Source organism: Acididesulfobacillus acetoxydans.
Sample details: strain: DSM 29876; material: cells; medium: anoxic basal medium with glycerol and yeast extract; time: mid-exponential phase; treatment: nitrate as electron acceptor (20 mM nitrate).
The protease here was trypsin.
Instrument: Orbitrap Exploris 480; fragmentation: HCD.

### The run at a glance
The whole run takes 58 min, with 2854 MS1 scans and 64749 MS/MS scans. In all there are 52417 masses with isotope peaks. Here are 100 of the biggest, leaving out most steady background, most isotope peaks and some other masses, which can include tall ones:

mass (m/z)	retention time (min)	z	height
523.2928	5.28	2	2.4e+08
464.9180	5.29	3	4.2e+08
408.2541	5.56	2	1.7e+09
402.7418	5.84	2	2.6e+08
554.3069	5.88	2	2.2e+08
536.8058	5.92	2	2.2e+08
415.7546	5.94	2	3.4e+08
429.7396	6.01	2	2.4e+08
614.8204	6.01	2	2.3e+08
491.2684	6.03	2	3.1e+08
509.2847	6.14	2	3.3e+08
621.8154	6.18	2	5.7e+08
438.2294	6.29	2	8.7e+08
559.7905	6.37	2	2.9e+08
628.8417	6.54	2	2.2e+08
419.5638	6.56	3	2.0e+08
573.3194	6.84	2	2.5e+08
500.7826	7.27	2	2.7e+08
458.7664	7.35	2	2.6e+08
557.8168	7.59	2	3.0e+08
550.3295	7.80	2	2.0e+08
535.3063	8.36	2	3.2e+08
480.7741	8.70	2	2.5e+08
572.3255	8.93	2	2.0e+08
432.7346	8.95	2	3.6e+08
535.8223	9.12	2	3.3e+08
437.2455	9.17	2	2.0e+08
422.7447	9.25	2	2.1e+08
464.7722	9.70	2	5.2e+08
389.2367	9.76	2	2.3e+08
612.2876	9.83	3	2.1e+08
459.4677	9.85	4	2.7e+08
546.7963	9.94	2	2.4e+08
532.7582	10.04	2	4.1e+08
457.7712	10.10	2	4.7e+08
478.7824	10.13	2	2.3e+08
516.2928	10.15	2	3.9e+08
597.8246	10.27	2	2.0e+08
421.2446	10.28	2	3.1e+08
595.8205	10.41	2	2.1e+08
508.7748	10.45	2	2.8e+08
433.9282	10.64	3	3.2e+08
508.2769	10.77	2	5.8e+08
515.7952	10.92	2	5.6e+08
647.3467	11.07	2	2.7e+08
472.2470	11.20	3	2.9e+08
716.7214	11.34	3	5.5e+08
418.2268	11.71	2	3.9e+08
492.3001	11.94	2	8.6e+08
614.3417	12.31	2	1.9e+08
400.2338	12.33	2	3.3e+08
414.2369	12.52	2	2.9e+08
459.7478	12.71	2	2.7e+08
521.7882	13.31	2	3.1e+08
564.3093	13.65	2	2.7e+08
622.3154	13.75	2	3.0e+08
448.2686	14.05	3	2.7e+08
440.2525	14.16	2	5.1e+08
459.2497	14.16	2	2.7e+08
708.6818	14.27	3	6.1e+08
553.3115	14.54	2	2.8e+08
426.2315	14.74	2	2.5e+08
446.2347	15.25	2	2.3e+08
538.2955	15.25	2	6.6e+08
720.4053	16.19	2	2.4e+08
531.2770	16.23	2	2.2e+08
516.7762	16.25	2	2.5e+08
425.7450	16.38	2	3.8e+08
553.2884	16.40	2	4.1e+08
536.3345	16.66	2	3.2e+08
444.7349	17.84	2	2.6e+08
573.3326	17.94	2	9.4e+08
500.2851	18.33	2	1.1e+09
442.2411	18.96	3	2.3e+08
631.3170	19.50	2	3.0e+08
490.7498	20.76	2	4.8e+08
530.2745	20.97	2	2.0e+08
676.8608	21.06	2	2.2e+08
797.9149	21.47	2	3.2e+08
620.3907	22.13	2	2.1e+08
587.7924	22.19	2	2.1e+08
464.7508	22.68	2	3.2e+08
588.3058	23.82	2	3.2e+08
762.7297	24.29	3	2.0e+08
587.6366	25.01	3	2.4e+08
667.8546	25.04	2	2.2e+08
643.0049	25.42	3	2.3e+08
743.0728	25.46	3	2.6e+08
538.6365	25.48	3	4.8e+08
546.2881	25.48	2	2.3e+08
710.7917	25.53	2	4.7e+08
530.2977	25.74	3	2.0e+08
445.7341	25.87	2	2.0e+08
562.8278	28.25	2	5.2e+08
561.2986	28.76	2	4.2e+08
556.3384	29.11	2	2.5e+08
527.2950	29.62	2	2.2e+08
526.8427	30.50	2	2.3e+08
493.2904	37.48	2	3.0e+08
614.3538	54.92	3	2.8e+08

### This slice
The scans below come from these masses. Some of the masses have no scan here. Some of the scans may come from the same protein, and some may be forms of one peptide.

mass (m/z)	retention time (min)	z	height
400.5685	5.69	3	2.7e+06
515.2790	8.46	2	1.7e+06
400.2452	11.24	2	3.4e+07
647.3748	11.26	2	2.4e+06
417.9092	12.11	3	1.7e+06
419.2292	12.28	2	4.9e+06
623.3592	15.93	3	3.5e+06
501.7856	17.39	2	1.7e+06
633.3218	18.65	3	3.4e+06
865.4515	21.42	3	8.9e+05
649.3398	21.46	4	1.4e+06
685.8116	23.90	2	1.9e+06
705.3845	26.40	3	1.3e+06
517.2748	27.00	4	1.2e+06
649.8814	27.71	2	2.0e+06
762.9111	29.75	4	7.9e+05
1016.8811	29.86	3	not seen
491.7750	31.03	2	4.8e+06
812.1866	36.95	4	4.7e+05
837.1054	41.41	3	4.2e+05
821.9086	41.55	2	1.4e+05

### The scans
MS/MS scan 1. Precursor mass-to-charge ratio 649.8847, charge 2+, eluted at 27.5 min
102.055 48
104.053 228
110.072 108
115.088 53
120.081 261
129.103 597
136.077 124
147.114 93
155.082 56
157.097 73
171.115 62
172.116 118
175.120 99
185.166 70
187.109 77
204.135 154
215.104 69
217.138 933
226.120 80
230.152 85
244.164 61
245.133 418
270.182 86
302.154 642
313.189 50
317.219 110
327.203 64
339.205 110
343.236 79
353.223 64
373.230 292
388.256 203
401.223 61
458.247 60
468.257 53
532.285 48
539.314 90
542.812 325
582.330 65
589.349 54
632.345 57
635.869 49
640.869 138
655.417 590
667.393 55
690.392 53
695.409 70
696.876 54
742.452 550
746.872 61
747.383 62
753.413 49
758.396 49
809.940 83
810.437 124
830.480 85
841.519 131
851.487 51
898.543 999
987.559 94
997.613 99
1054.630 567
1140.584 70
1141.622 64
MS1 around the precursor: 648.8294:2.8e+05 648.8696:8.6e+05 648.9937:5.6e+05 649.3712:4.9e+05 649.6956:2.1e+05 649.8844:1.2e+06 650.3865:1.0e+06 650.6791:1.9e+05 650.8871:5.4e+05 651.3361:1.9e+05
Likeliest peptide: MLGVGVSPGIAIGK (prob. 99%)
From: Phosphoenolpyruvate-protein phosphotransferase (DEACI_0757, A0A8S0XV93)
Fragment assignments: 147.11 y1 +K; 204.14 y2 +G; 317.22 y3 +I; 388.26 y4 +A; 655.42 y7 +PGI; 742.45 y8 +S; 841.52 y9 +V; 898.54 y10 +G; 997.61 y11 +V; 1054.63 y12 +G; 245.13 b2 +ML; 302.15 b3 +G; 401.22 b4 +V; 458.25 b5 +G; 129.10 y1-H2O; 187.11 y2-NH3; 217.14 a2; 373.23 a4; 640.87 precursor-H2O^2; 155.08 internal-PG; 157.10 internal-GV; 171.12 internal-LG; 270.18 internal-LGV; 313.19 internal-GVGV; 327.20 internal-LGVG; 339.21 internal-PGIA; 104.05 immonium M

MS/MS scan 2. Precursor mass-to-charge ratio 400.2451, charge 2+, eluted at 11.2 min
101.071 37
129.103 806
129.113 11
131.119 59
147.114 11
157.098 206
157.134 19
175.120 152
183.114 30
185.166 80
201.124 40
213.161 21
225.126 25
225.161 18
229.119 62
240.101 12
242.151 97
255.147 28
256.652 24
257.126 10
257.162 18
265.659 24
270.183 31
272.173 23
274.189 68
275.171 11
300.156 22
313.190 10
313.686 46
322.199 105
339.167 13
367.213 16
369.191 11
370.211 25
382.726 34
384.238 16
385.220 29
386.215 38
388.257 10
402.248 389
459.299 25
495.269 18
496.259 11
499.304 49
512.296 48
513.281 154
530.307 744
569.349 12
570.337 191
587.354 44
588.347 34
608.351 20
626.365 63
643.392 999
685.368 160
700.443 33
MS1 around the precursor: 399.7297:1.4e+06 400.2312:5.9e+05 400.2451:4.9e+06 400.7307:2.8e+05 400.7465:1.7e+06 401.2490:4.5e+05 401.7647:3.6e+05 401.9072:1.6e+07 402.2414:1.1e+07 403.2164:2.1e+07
Likeliest peptide: GVLQQVR (prob. 99%)
From: Phosphate propanoyltransferase (DEACI_0805, A0A8S0XCS4)
Fragment assignments: 175.12 y1 +R; 274.19 y2 +V; 402.25 y3 +Q; 530.31 y4 +Q; 265.66 y4^2; 643.39 y5 +L; 322.20 y5^2; 157.10 b2 +GV; 270.18 b3 +L; 257.16 y2-NH3; 384.24 y3-H2O; 385.22 y3-NH3; 512.30 y4-H2O; 513.28 y4-NH3; 626.37 y5-NH3; 313.69 y5-NH3^2; 129.10 a2; 185.17 internal-VL-CO; 213.16 internal-VL; 242.15 internal-LQ; 257.13 internal-QQ; 370.21 internal-LQQ; 101.07 immonium Q; 129.11 immonium R
Probable second peptide in the scan: LDALNPR/2 at m/z 399.73, with 229.12 b2; 272.17 y2; 300.16 b3; 386.22 y3; 499.30 y4; 570.34 y5; 685.37 y6

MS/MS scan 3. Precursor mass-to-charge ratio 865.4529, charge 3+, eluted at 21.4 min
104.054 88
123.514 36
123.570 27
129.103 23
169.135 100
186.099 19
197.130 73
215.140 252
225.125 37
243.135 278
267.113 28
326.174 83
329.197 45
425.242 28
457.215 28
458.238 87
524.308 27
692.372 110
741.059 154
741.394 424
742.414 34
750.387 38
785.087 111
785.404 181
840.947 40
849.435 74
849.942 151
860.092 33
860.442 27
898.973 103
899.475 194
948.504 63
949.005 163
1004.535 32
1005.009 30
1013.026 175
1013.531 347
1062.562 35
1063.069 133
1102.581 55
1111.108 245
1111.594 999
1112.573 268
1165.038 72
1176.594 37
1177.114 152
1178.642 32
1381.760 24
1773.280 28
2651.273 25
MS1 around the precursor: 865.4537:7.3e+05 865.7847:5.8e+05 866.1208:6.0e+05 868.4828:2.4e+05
Likeliest peptide: EIMPVEVVQADGTRAPVKTDEGPR (prob. 90%)
From: Acetyl-CoA acetyltransferase (DEACI_1943, A0A8S0W7Y6)
Fragment assignments: 329.20 y3 +GPR; 458.24 y4 +E; 692.37 y13^2; 785.40 y15^2 +AD; 849.44 y16^2 +Q; 898.97 y17^2 +V; 948.50 y18^2 +V; 1013.03 y19^2 +E; 1062.56 y20^2 +V; 741.06 y21^3 +P; 243.14 b2 +EI; 1102.58 y21-NH3^2; 225.13 b2-H2O; 215.14 a2; 326.17 internal-PVE; 425.24 internal-PVEV; 457.22 internal-MPVE; 524.31 internal-PVEVV; 104.05 immonium M; 849.94 y16^2 13C; 899.48 y17^2 13C; 1013.53 y19^2 13C

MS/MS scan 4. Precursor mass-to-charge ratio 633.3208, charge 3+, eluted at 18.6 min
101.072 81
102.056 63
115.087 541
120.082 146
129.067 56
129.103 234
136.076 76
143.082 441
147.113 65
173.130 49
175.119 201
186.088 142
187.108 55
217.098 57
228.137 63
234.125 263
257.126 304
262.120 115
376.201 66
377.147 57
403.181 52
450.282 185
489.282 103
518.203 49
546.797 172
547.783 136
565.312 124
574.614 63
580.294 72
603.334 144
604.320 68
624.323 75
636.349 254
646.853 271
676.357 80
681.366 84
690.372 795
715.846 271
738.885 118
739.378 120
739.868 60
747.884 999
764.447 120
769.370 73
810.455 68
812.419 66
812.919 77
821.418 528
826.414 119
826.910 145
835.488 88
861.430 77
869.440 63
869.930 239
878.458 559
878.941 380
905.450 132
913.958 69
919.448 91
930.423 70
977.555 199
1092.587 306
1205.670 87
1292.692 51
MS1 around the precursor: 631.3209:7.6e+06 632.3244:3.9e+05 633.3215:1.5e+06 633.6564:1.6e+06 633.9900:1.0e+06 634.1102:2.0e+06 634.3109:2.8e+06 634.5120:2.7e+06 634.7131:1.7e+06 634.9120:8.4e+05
Likeliest peptide: AANFDSSLDVNKADFKR (prob. 99%)
From: Phosphate propanoyltransferase (DEACI_0805, A0A8S0XCS4)
Fragment assignments: 175.12 y1 +R; 450.28 y3 +FK; 565.31 y4 +D; 636.35 y5 +A; 764.45 y6 +K; 977.56 y8 +VN; 489.28 y8^2; 1092.59 y9 +D; 546.80 y9^2; 1205.67 y10 +L; 603.33 y10^2; 1292.69 y11 +S; 646.85 y11^2; 690.37 y12^2 +S; 747.88 y13^2 +D; 821.42 y14^2 +F; 913.96 y16^2 +AN; 143.08 b2 +AA; 257.13 b3 +N; 681.37 y12-H2O^2; 738.89 y13-H2O^2; 739.38 y13-NH3^2; 812.42 y14-H2O^2; 869.44 y15-H2O^2; 869.93 y15-NH3^2; 905.45 y16-NH3^2; 115.09 a2; 186.09 internal-AN; 234.13 internal-NF-CO; 262.12 internal-NF; 377.15 internal-NFD; 403.18 internal-DSSL; 120.08 immonium F; 812.92 y14-H2O^2 13C

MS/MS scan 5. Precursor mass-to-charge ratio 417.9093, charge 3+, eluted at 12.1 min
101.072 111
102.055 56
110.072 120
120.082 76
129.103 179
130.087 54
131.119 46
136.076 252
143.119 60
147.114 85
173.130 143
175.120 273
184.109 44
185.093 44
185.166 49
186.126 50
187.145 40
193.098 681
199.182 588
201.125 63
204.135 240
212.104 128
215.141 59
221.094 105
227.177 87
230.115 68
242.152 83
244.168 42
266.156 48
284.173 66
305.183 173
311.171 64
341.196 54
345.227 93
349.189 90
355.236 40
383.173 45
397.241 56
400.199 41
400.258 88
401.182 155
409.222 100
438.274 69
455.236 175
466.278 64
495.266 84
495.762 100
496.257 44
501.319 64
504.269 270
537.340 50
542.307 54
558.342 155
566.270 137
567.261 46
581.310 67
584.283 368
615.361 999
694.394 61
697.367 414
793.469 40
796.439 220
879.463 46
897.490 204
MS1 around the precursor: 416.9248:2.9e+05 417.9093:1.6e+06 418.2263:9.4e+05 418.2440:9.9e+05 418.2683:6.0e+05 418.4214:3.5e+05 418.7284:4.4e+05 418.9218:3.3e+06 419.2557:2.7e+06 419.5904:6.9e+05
Likeliest peptide: LIQTVIENGHK (prob. 99%)
From: Phosphoenolpyruvate-protein phosphotransferase (DEACI_0757, A0A8S0XV93)
Fragment assignments: 147.11 y1 +K; 284.17 y2 +H; 341.20 y3 +G; 455.24 y4 +N; 584.28 y5 +E; 697.37 y6 +I; 349.19 y6^2; 796.44 y7 +V; 897.49 y8 +T; 227.18 b2 +LI; 355.24 b3 +Q; 129.10 y1-H2O; 130.09 y1-NH3; 566.27 y5-H2O; 567.26 y5-NH3; 879.46 y8-H2O; 504.27 y9-H2O^2; 438.27 b4-H2O; 537.34 b5-H2O; 199.18 a2; 101.07 immonium Q; 102.06 immonium E; 110.07 immonium H
Probable second peptide in the scan: GYGGGVIGR/2 at m/z 418.22, with 175.12 y1; 221.09 b2; 345.23 y3; 501.32 y5; 558.34 y6; 615.36 y7

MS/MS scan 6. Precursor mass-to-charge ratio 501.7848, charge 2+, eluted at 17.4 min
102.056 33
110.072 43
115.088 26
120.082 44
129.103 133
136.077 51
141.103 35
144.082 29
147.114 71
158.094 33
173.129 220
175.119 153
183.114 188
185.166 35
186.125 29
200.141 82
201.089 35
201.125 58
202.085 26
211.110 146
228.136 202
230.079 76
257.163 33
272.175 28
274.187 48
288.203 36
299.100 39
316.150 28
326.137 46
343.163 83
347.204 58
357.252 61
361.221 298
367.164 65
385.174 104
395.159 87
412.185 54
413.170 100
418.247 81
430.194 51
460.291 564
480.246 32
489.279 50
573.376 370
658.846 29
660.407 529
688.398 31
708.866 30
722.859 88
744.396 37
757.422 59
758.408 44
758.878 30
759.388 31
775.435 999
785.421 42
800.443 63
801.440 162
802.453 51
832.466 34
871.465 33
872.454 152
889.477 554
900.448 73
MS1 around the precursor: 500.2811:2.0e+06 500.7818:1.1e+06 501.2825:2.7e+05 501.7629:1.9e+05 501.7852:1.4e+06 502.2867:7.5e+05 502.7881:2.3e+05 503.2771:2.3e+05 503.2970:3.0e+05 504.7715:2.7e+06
Likeliest peptide: LNDSLVSVR (prob. 99%)
From: Phosphoenolpyruvate-protein phosphotransferase (DEACI_0757, A0A8S0XV93)
Fragment assignments: 175.12 y1 +R; 274.19 y2 +V; 361.22 y3 +S; 460.29 y4 +V; 573.38 y5 +L; 660.41 y6 +S; 775.44 y7 +D; 889.48 y8 +N; 228.14 b2 +LN; 343.16 b3 +D; 430.19 b4 +S; 158.09 y1-NH3; 257.16 y2-NH3; 757.42 y7-H2O; 758.41 y7-NH3; 871.47 y8-H2O; 872.45 y8-NH3; 211.11 b2-NH3; 326.14 b3-NH3; 412.19 b4-H2O; 413.17 b4-NH3; 200.14 a2; 173.13 internal-SL-CO; 183.11 internal-SL-H2O; 201.13 internal-SL; 202.09 internal-ND-CO; 230.08 internal-ND; 316.15 internal-DSL

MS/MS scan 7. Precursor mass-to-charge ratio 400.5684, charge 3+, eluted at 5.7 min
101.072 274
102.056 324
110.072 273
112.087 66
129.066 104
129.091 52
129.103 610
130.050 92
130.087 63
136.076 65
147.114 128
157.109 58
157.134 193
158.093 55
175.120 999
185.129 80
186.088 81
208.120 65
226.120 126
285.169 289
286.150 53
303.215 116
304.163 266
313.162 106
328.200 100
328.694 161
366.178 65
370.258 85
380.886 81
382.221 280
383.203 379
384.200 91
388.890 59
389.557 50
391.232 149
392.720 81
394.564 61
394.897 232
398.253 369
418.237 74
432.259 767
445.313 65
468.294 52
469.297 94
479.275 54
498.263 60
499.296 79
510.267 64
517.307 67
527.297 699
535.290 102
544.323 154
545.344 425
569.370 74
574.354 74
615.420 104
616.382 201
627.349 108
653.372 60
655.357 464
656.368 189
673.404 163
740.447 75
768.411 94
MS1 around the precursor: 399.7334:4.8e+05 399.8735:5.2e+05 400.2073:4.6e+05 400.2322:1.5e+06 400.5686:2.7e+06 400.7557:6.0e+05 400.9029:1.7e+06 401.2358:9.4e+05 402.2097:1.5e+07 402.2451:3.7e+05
Likeliest peptide: RQLEQIKER (prob. 99%)
From: Phosphoenolpyruvate-protein phosphotransferase (DEACI_0757, A0A8S0XV93)
Fragment assignments: 175.12 y1 +R; 304.16 y2 +E; 432.26 y3 +K; 545.34 y4 +I; 673.40 y5 +Q; 285.17 b2 +RQ; 398.25 b3 +L; 527.30 b4 +E; 655.36 b5 +Q; 157.11 y1-H2O; 158.09 y1-NH3; 286.15 y2-H2O; 208.12 y3-NH3^2; 328.20 y5-H2O^2; 328.69 y5-NH3^2; 392.72 y6-H2O^2; 510.27 b4-NH3; 370.26 a3; 394.56 precursor-H2O^3; 394.90 precursor-NH3^3; 101.07 immonium Q; 102.06 immonium E; 112.09 immonium R-NH3

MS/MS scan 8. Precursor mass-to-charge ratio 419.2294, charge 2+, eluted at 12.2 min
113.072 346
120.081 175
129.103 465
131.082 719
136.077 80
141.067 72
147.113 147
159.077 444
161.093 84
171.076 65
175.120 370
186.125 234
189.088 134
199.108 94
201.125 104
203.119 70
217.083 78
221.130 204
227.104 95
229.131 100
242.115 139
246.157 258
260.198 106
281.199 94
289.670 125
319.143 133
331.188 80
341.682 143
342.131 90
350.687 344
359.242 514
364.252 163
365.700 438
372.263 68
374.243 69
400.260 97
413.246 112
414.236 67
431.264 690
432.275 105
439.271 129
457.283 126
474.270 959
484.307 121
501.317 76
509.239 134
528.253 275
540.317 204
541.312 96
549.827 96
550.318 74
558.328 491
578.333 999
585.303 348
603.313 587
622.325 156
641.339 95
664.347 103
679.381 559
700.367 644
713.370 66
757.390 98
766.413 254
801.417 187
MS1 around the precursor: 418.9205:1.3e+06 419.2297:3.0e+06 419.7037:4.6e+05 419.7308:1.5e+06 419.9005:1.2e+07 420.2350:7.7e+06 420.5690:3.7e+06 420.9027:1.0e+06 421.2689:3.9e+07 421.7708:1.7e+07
Likeliest peptide: ASTFGNLK (prob. 99%)
From: Phosphoenolpyruvate-protein phosphotransferase (DEACI_0757, A0A8S0XV93)
Fragment assignments: 147.11 y1 +K; 260.20 y2 +L; 374.24 y3 +N; 431.26 y4 +G; 578.33 y5 +F; 289.67 y5^2; 679.38 y6 +T; 766.41 y7 +S; 159.08 b2 +AS; 129.10 y1-H2O; 414.24 y4-NH3; 331.19 y6-H2O^2; 141.07 b2-H2O; 242.12 b3-H2O; 131.08 a2; 319.14 internal-FGN; 120.08 immonium F
Probable second peptide in the scan: GTGKLTPEDIAR/3 at m/z 419.90, with 175.12 y1; 246.16 y2; 359.24 y3; 474.27 y4; 558.33 b6; 603.31 y5; 700.37 y6; 801.42 y7

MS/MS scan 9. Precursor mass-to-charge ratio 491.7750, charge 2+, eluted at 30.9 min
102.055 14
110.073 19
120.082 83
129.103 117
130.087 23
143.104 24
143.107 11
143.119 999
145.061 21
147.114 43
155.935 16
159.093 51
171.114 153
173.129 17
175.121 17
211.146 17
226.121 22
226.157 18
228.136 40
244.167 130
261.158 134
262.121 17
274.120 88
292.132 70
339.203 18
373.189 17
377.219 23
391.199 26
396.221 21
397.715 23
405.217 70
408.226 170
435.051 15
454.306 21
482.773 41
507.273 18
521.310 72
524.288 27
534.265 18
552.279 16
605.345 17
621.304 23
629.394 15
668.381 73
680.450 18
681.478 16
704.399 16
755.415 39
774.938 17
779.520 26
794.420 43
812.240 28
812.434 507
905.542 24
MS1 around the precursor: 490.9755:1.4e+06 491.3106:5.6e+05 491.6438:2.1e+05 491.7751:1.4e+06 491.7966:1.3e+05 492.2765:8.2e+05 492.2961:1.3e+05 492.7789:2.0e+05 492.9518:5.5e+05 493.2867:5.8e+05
Likeliest peptide: GIGSFLFNK (prob. 99%)
From: Phosphate propanoyltransferase (DEACI_0805, A0A8S0XCS4)
Fragment assignments: 147.11 y1 +K; 261.16 y2 +N; 408.23 y3 +F; 521.31 y4 +L; 668.38 y5 +F; 755.42 y6 +S; 812.43 y7 +G; 171.11 b2 +GI; 228.14 b3 +G; 129.10 y1-H2O; 130.09 y1-NH3; 391.20 y3-NH3; 794.42 y7-H2O; 397.72 y7-H2O^2; 143.12 a2; 482.77 precursor-H2O^2; 145.06 internal-GS; 262.12 internal-FN; 274.12 internal-GSF-H2O; 292.13 internal-GSF; 405.22 internal-IGSF; 120.08 immonium F

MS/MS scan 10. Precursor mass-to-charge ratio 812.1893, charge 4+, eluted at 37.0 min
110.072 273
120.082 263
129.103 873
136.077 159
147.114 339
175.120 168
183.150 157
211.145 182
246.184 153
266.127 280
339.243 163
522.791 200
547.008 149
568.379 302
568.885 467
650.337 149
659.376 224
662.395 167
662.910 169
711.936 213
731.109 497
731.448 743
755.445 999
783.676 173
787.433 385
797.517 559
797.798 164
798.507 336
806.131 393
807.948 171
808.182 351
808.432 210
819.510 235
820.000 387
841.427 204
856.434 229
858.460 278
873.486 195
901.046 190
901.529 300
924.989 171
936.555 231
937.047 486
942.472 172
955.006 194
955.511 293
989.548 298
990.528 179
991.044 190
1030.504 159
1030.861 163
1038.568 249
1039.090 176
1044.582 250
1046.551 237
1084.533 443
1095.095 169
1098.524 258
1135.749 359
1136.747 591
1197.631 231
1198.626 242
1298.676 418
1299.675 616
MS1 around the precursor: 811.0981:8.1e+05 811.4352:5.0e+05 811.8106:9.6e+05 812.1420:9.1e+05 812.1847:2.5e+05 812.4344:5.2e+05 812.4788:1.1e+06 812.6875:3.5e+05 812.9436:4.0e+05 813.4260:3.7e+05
Likeliest peptide: DRLPTEEEQFEAYKSVLATMAPRPVVIR (prob. 90%)
From: Phosphoenolpyruvate-protein phosphotransferase (DEACI_0757, A0A8S0XV93)
Fragment assignments: 175.12 y1 +R; 662.40 y12^2; 711.94 y13^2 +V; 755.45 y14^2 +S; 819.51 y15^2 +K; 901.05 y16^2 +Y; 936.56 y17^2 +A; 1098.52 b9; 120.08 immonium F; 136.08 immonium Y

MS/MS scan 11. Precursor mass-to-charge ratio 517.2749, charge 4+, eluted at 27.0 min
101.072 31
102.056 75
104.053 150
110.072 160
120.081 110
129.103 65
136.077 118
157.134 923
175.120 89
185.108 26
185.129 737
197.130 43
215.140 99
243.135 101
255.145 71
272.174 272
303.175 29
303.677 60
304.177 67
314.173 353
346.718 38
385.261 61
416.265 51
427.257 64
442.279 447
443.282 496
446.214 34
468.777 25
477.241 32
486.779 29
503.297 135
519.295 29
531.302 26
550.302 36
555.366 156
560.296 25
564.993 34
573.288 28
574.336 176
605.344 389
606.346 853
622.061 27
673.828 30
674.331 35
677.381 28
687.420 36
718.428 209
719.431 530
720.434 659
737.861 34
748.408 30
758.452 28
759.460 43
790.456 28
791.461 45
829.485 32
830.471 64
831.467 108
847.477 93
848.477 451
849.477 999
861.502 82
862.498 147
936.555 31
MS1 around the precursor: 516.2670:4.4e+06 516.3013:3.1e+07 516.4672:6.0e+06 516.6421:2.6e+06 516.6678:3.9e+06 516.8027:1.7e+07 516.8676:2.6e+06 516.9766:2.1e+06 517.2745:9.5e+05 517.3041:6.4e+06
Likeliest peptide: MNEGIAHLYTPFHPAVLR (prob. 90%)
From: Phosphoenolpyruvate-protein phosphotransferase (DEACI_0757, A0A8S0XV93)
Fragment assignments: 175.12 y1 +R; 555.37 y5; 346.72 y6^2 +H; 936.56 y8 +PF; 468.78 y8^2; 519.30 y9^2 +T; 102.06 immonium E; 104.05 immonium M; 110.07 immonium H; 120.08 immonium F; 136.08 immonium Y
Probable second peptide in the scan: ALELYGIPR/2 at m/z 516.30, with 185.13 b2; 272.17 y2; 314.17 b3; 385.26 y3; 427.26 b4; 442.28 y4; 605.34 y5; 718.43 y6; 847.48 y7

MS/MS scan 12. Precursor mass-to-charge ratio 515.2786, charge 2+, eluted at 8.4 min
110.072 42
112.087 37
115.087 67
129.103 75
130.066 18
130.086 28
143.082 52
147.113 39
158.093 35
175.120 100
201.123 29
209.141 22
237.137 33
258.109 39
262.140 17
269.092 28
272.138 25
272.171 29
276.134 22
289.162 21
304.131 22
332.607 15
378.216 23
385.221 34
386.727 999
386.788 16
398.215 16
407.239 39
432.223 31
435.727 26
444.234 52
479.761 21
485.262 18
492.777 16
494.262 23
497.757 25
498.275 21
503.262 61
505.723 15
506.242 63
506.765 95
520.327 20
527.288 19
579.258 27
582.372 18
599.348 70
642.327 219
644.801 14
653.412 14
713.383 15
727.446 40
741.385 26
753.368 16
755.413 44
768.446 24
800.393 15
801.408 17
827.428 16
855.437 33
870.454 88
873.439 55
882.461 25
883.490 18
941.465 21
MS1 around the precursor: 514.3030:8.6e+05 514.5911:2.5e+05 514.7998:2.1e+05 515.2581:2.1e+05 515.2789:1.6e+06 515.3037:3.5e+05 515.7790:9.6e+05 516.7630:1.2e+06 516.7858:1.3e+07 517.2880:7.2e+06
Likeliest peptide: AADLRDVGGR (prob. 99%)
From: Phosphoenolpyruvate-protein phosphotransferase (DEACI_0757, A0A8S0XV93)
Fragment assignments: 175.12 y1 +R; 289.16 y3 +GG; 503.26 y5 +DV; 386.73 y7^2 +LR; 444.23 y8^2 +D; 479.76 y9^2 +A; 143.08 b2 +AA; 258.11 b3 +D; 527.29 b5 +LR; 642.33 b6 +D; 741.39 b7 +V; 855.44 b9 +GG; 158.09 y1-NH3; 272.14 y3-NH3; 755.41 y7-NH3; 378.22 y7-NH3^2; 870.45 y8-NH3; 435.73 y8-NH3^2; 941.47 y9-NH3; 115.09 a2; 506.77 precursor-NH3^2; 385.22 internal-DLR; 112.09 immonium R-NH3
Probable second peptide in the scan: HVAVIGGGNSAM[Oxidation]DAAR/3 at m/z 514.59, with 237.14 b2; 407.24 b4; 432.22 y4; 520.33 b5; 579.26 y5

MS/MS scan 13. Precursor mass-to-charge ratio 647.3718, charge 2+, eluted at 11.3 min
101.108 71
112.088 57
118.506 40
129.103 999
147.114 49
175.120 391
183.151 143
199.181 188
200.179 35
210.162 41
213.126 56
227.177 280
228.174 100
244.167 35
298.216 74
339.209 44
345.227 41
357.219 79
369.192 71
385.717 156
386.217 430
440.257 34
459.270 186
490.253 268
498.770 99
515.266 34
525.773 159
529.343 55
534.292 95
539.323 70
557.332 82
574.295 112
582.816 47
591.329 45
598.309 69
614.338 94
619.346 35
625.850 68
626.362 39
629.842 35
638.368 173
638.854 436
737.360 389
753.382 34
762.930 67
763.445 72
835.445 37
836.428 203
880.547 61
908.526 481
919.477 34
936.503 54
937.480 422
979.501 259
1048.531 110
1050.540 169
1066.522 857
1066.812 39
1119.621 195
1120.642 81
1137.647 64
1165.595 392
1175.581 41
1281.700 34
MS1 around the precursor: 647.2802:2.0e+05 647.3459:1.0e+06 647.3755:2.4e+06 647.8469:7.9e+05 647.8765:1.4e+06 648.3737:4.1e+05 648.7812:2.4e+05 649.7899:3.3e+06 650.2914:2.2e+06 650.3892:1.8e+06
Likeliest peptide: LLAPERVEPNR (prob. 99%)
From: Phosphate propanoyltransferase (DEACI_0805, A0A8S0XCS4)
Fragment assignments: 175.12 y1 +R; 386.22 y3 +PN; 515.27 y4 +E; 614.34 y5 +V; 385.72 y6^2 +R; 498.77 y8^2 +PE; 534.29 y9^2 +A; 227.18 b2 +LL; 298.22 b3 +A; 908.53 b8; 1119.62 b10 +PN; 369.19 y3-NH3; 979.50 y8-NH3; 490.25 y8-NH3^2; 1050.54 y9-NH3; 525.77 y9-NH3^2; 199.18 a2; 638.37 precursor-H2O^2; 638.85 precursor-NH3^2; 112.09 immonium R-NH3
Probable second peptide in the scan: KVETVYDNVAR/2 at m/z 647.34, with 228.17 b2; 345.23 y3; 357.22 b3; 459.27 y4; 557.33 b5; 574.30 y5; 737.36 y6; 836.43 y7; 937.48 y8; 1048.53 b9; 1066.52 y9; 1165.60 y10

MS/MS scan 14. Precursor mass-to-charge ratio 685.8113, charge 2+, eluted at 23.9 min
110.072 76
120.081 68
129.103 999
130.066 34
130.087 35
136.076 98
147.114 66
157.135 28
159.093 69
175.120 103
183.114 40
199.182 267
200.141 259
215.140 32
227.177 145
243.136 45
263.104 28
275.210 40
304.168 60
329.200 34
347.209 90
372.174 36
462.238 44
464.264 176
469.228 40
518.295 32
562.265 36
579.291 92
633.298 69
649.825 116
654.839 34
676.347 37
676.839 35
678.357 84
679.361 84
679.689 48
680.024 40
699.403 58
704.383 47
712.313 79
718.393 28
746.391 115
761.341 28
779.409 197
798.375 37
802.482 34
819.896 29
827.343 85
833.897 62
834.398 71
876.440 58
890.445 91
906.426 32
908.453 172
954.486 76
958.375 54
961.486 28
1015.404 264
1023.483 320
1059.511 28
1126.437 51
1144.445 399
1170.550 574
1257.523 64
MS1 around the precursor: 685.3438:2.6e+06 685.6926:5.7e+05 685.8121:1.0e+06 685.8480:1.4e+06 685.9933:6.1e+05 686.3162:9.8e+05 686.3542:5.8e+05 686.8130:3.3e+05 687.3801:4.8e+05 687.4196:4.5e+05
Likeliest peptide: ILEGMDNEYMR (prob. 99%)
From: Phosphoenolpyruvate-protein phosphotransferase (DEACI_0757, A0A8S0XV93)
Fragment assignments: 175.12 y1 +R; 469.23 y3 +YM; 712.31 y5 +NE; 827.34 y6 +D; 958.38 y7 +M; 1015.40 y8 +G; 1144.45 y9 +E; 1257.52 y10 +L; 227.18 b2 +IL; 1126.44 y9-H2O; 199.18 a2; 136.08 immonium Y
Probable second peptide in the scan: AKFDETVDAAFR/2 at m/z 685.34, with 200.14 b2; 347.21 b3; 462.24 b4; 464.26 y4; 579.29 y5; 678.36 y6; 779.41 y7; 906.43 b8; 908.45 y8; 1023.48 y9; 1170.55 y10

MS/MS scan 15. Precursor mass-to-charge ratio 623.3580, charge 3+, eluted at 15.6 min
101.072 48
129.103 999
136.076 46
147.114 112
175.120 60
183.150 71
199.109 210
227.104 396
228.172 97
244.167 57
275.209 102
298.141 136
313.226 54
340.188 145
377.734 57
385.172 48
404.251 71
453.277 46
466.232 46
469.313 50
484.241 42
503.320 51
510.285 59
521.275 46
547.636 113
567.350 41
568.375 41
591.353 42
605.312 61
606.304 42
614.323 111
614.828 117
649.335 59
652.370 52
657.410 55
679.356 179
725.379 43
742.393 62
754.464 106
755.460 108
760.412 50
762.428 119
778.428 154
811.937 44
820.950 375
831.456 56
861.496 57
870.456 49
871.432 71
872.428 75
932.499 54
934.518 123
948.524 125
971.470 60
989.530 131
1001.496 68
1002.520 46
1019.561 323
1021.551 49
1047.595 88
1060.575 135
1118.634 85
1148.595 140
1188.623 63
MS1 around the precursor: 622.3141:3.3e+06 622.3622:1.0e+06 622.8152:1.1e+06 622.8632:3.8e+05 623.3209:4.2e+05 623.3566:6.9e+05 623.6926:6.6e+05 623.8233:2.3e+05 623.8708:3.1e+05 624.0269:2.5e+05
Likeliest peptide: KVPEILQAGTAQEVKEK (prob. 98%)
From: Phosphoenolpyruvate-protein phosphotransferase (DEACI_0757, A0A8S0XV93)
Fragment assignments: 147.11 y1 +K; 404.25 y3 +KE; 503.32 y4 +V; 760.41 y6 +QE; 831.46 y7 +A; 932.50 y8 +T; 989.53 y9 +G; 1060.58 y10 +A; 1188.62 y11 +Q; 820.95 y15^2; 547.64 y15^3; 228.17 b2 +KV; 567.35 b5 +PEI; 129.10 y1-H2O; 811.94 y15-H2O^2; 101.07 immonium Q

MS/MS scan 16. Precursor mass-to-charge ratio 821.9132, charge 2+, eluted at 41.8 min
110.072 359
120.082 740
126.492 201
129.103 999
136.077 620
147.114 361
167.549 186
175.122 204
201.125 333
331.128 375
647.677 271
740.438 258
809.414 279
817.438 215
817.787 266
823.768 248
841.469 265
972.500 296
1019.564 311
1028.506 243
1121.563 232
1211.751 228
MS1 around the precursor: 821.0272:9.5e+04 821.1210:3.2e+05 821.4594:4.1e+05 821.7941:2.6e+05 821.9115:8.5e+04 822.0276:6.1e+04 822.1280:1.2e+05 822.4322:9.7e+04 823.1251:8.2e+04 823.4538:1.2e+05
Likeliest peptide: not identified

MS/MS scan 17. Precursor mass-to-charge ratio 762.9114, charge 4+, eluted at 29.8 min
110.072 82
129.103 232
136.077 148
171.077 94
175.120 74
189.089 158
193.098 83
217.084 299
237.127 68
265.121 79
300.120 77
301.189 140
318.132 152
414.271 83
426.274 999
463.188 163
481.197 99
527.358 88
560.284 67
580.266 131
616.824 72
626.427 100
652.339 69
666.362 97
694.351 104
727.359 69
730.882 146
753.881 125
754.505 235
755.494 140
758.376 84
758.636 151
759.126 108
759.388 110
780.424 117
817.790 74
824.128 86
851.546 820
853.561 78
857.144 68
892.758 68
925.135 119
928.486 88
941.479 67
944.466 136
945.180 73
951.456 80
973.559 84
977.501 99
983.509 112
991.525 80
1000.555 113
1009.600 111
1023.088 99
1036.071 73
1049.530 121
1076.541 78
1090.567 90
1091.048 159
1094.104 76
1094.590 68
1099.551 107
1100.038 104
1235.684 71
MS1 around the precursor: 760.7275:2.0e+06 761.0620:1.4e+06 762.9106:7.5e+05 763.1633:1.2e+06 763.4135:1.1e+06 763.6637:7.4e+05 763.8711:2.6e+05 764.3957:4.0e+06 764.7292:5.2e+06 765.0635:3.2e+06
Likeliest peptide: TDTYVLGIDAPLRHSGDVEGTPGAVLIGPK (prob. 90%)
From: Phosphate propanoyltransferase (DEACI_0805, A0A8S0XCS4)
Fragment assignments: 301.19 y3 +GPK; 414.27 y4 +I; 527.36 y5 +L; 626.43 y6 +V; 851.55 y9 +PGA; 426.27 y9^2; 1009.60 y11 +GT; 1000.56 y20^2; 1036.07 y21^2 +A; 217.08 b2 +TD; 318.13 b3 +T; 481.20 b4 +Y; 580.27 b5 +V; 1049.53 b10; 1099.55 b21^2; 129.10 y1-H2O; 300.12 b3-H2O; 463.19 b4-H2O; 189.09 a2; 265.12 internal-TY; 110.07 immonium H; 136.08 immonium Y

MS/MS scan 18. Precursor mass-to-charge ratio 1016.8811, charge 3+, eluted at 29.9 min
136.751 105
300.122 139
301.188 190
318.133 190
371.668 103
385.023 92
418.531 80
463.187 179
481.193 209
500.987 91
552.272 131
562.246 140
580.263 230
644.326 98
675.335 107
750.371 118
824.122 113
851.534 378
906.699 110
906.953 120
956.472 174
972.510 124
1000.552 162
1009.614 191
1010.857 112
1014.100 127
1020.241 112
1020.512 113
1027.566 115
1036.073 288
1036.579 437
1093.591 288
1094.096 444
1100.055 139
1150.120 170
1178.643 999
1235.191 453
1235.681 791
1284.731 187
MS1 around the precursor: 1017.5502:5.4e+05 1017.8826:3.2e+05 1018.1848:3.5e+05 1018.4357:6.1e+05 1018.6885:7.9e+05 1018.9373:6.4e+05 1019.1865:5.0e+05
The same neutral mass as scan 17, at another charge and at about the same time. Shared peaks include that scan's b3, b4, b5, y3, y9, y11, y20^2 and y21^2.
Likeliest peptide: TDTYVLGIDAPLRHSGDVEGTPGAVLIGPK (prob. 90%)
From: Phosphate propanoyltransferase (DEACI_0805, A0A8S0XCS4)
Fragment assignments: 301.19 y3 +GPK; 851.53 y9; 1009.61 y11 +GT; 1000.55 y20^2; 1036.07 y21^2 +A; 1093.59 y22^2 +D; 1150.12 y23^2 +I; 1178.64 y24^2 +G; 1235.19 y25^2 +L; 1284.73 y26^2 +V; 318.13 b3 +TDT; 481.19 b4 +Y; 580.26 b5 +V; 750.37 b7 +LG; 1020.51 b19^2; 1027.57 y21-NH3^2; 300.12 b3-H2O; 463.19 b4-H2O; 562.25 b5-H2O; 675.34 b6-H2O; 552.27 a5; 1010.86 precursor-H2O^3; 1036.58 y21^2 13C; 1094.10 y22^2 13C

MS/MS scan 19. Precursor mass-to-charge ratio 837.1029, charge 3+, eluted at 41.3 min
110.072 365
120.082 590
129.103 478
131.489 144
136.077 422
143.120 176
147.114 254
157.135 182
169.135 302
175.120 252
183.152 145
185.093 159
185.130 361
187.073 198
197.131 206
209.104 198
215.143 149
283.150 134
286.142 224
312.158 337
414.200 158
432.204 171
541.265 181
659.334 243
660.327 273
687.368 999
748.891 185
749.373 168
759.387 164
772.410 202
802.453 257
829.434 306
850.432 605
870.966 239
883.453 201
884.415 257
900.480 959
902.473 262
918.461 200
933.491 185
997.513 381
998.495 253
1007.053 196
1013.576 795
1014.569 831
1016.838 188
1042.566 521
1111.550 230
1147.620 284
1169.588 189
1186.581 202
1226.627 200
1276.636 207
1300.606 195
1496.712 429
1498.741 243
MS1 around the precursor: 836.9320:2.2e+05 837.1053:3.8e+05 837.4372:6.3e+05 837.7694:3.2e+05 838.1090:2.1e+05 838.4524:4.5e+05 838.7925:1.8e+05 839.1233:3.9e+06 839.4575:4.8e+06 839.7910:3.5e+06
Likeliest peptide: HFFLNLGAIPVDTSFYPSDQIK (prob. 99%)
From: Phosphate propanoyltransferase (DEACI_0805, A0A8S0XCS4)
Fragment assignments: 147.11 y1 +K; 687.37 y6; 850.43 y7 +Y; 997.51 y8 +F; 1300.61 y11 +DTS; 1496.71 y13 +PV; 432.20 b3 +HFF; 659.33 b5 +LN; 772.41 b6 +L; 829.43 b7 +G; 900.48 b8 +A; 1013.58 b9 +I; 129.10 y1-H2O; 414.20 b3-H2O; 883.45 b8-NH3; 157.14 internal-AI-CO; 185.09 internal-PS; 185.13 internal-AI; 312.16 internal-PVD; 541.27 internal-PSDQI; 110.07 immonium H; 120.08 immonium F; 136.08 immonium Y

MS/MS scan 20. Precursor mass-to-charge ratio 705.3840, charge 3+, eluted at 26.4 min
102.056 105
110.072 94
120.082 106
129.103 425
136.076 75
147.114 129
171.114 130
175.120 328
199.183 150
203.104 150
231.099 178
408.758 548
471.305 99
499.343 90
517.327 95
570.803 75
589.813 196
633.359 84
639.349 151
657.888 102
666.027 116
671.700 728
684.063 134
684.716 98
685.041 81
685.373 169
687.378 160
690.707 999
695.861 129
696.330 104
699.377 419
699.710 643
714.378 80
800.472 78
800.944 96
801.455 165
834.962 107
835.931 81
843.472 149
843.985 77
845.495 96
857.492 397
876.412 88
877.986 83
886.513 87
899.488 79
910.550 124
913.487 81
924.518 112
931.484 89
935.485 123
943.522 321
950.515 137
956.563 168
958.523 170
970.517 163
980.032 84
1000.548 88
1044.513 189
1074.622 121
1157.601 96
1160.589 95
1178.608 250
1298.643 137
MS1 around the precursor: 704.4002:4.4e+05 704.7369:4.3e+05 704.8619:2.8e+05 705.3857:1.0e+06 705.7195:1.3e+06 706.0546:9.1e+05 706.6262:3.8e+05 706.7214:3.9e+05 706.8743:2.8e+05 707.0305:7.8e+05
Likeliest peptide: TPTEEIERLNDSLVSVRR (prob. 90%)
From: Phosphoenolpyruvate-protein phosphotransferase (DEACI_0757, A0A8S0XV93)
Fragment assignments: 175.12 y1 +R; 517.33 y4 +SVR; 408.76 y7^2 +SLV; 657.89 y11^2; 843.47 y14^2 +EIE; 958.52 y16^2 +TE; 639.35 y16^3; 671.70 y17^3 +P; 1298.64 b11; 970.52 b17^2; 834.96 y14-NH3^2; 899.49 y15-NH3^2; 171.11 a2; 699.38 precursor-H2O^3; 699.71 precursor-NH3^3; 102.06 immonium E

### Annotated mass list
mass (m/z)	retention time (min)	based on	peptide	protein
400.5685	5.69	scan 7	RQLEQIKER	Phosphoenolpyruvate-protein phosphotransferase (A0A8S0XV93)
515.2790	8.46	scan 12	AADLRDVGGR	Phosphoenolpyruvate-protein phosphotransferase (A0A8S0XV93)
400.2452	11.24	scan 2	GVLQQVR	Phosphate propanoyltransferase (A0A8S0XCS4)
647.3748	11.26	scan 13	LLAPERVEPNR	Phosphate propanoyltransferase (A0A8S0XCS4)
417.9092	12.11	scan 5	LIQTVIENGHK	Phosphoenolpyruvate-protein phosphotransferase (A0A8S0XV93)
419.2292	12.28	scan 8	ASTFGNLK	Phosphoenolpyruvate-protein phosphotransferase (A0A8S0XV93)
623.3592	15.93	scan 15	KVPEILQAGTAQEVKEK	Phosphoenolpyruvate-protein phosphotransferase (A0A8S0XV93)
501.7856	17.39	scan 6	LNDSLVSVR	Phosphoenolpyruvate-protein phosphotransferase (A0A8S0XV93)
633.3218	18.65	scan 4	AANFDSSLDVNKADFKR	Phosphate propanoyltransferase (A0A8S0XCS4)
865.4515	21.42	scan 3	EIMPVEVVQADGTRAPVKTDEGPR	Acetyl-CoA acetyltransferase (A0A8S0W7Y6)
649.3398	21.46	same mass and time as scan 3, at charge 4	EIMPVEVVQADGTRAPVKTDEGPR	Acetyl-CoA acetyltransferase (A0A8S0W7Y6)
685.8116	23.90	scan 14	ILEGMDNEYMR	Phosphoenolpyruvate-protein phosphotransferase (A0A8S0XV93)
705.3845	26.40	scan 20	TPTEEIERLNDSLVSVRR	Phosphoenolpyruvate-protein phosphotransferase (A0A8S0XV93)
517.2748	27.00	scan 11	MNEGIAHLYTPFHPAVLR	Phosphoenolpyruvate-protein phosphotransferase (A0A8S0XV93)
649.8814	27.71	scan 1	MLGVGVSPGIAIGK	Phosphoenolpyruvate-protein phosphotransferase (A0A8S0XV93)
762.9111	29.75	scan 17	TDTYVLGIDAPLRHSGDVEGTPGAVLIGPK	Phosphate propanoyltransferase (A0A8S0XCS4)
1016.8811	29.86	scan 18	TDTYVLGIDAPLRHSGDVEGTPGAVLIGPK	Phosphate propanoyltransferase (A0A8S0XCS4)
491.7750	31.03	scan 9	GIGSFLFNK	Phosphate propanoyltransferase (A0A8S0XCS4)
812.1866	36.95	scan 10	DRLPTEEEQFEAYKSVLATMAPRPVVIR	Phosphoenolpyruvate-protein phosphotransferase (A0A8S0XV93)
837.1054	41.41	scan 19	HFFLNLGAIPVDTSFYPSDQIK	Phosphate propanoyltransferase (A0A8S0XCS4)
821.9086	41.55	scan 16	no label	-

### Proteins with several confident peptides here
- Scans 1, 5, 6, 7, 8, 10, 11, 12, 14, 15 and 20: 11 peptides of Phosphoenolpyruvate-protein phosphotransferase (DEACI_0757, A0A8S0XV93). These scans cover residues 1-14, 32-57, 109-119, 122-131, 300-327, 375-382, 461-489 and 543-559 of its 565 residues.
- Scans 2, 4, 9, 13, 17, 18 and 19: 6 peptides of Phosphate propanoyltransferase (DEACI_0805, A0A8S0XCS4). These scans cover residues 2-18, 75-81, 97-126, 267-277, 319-327 and 358-379 of its 413 residues.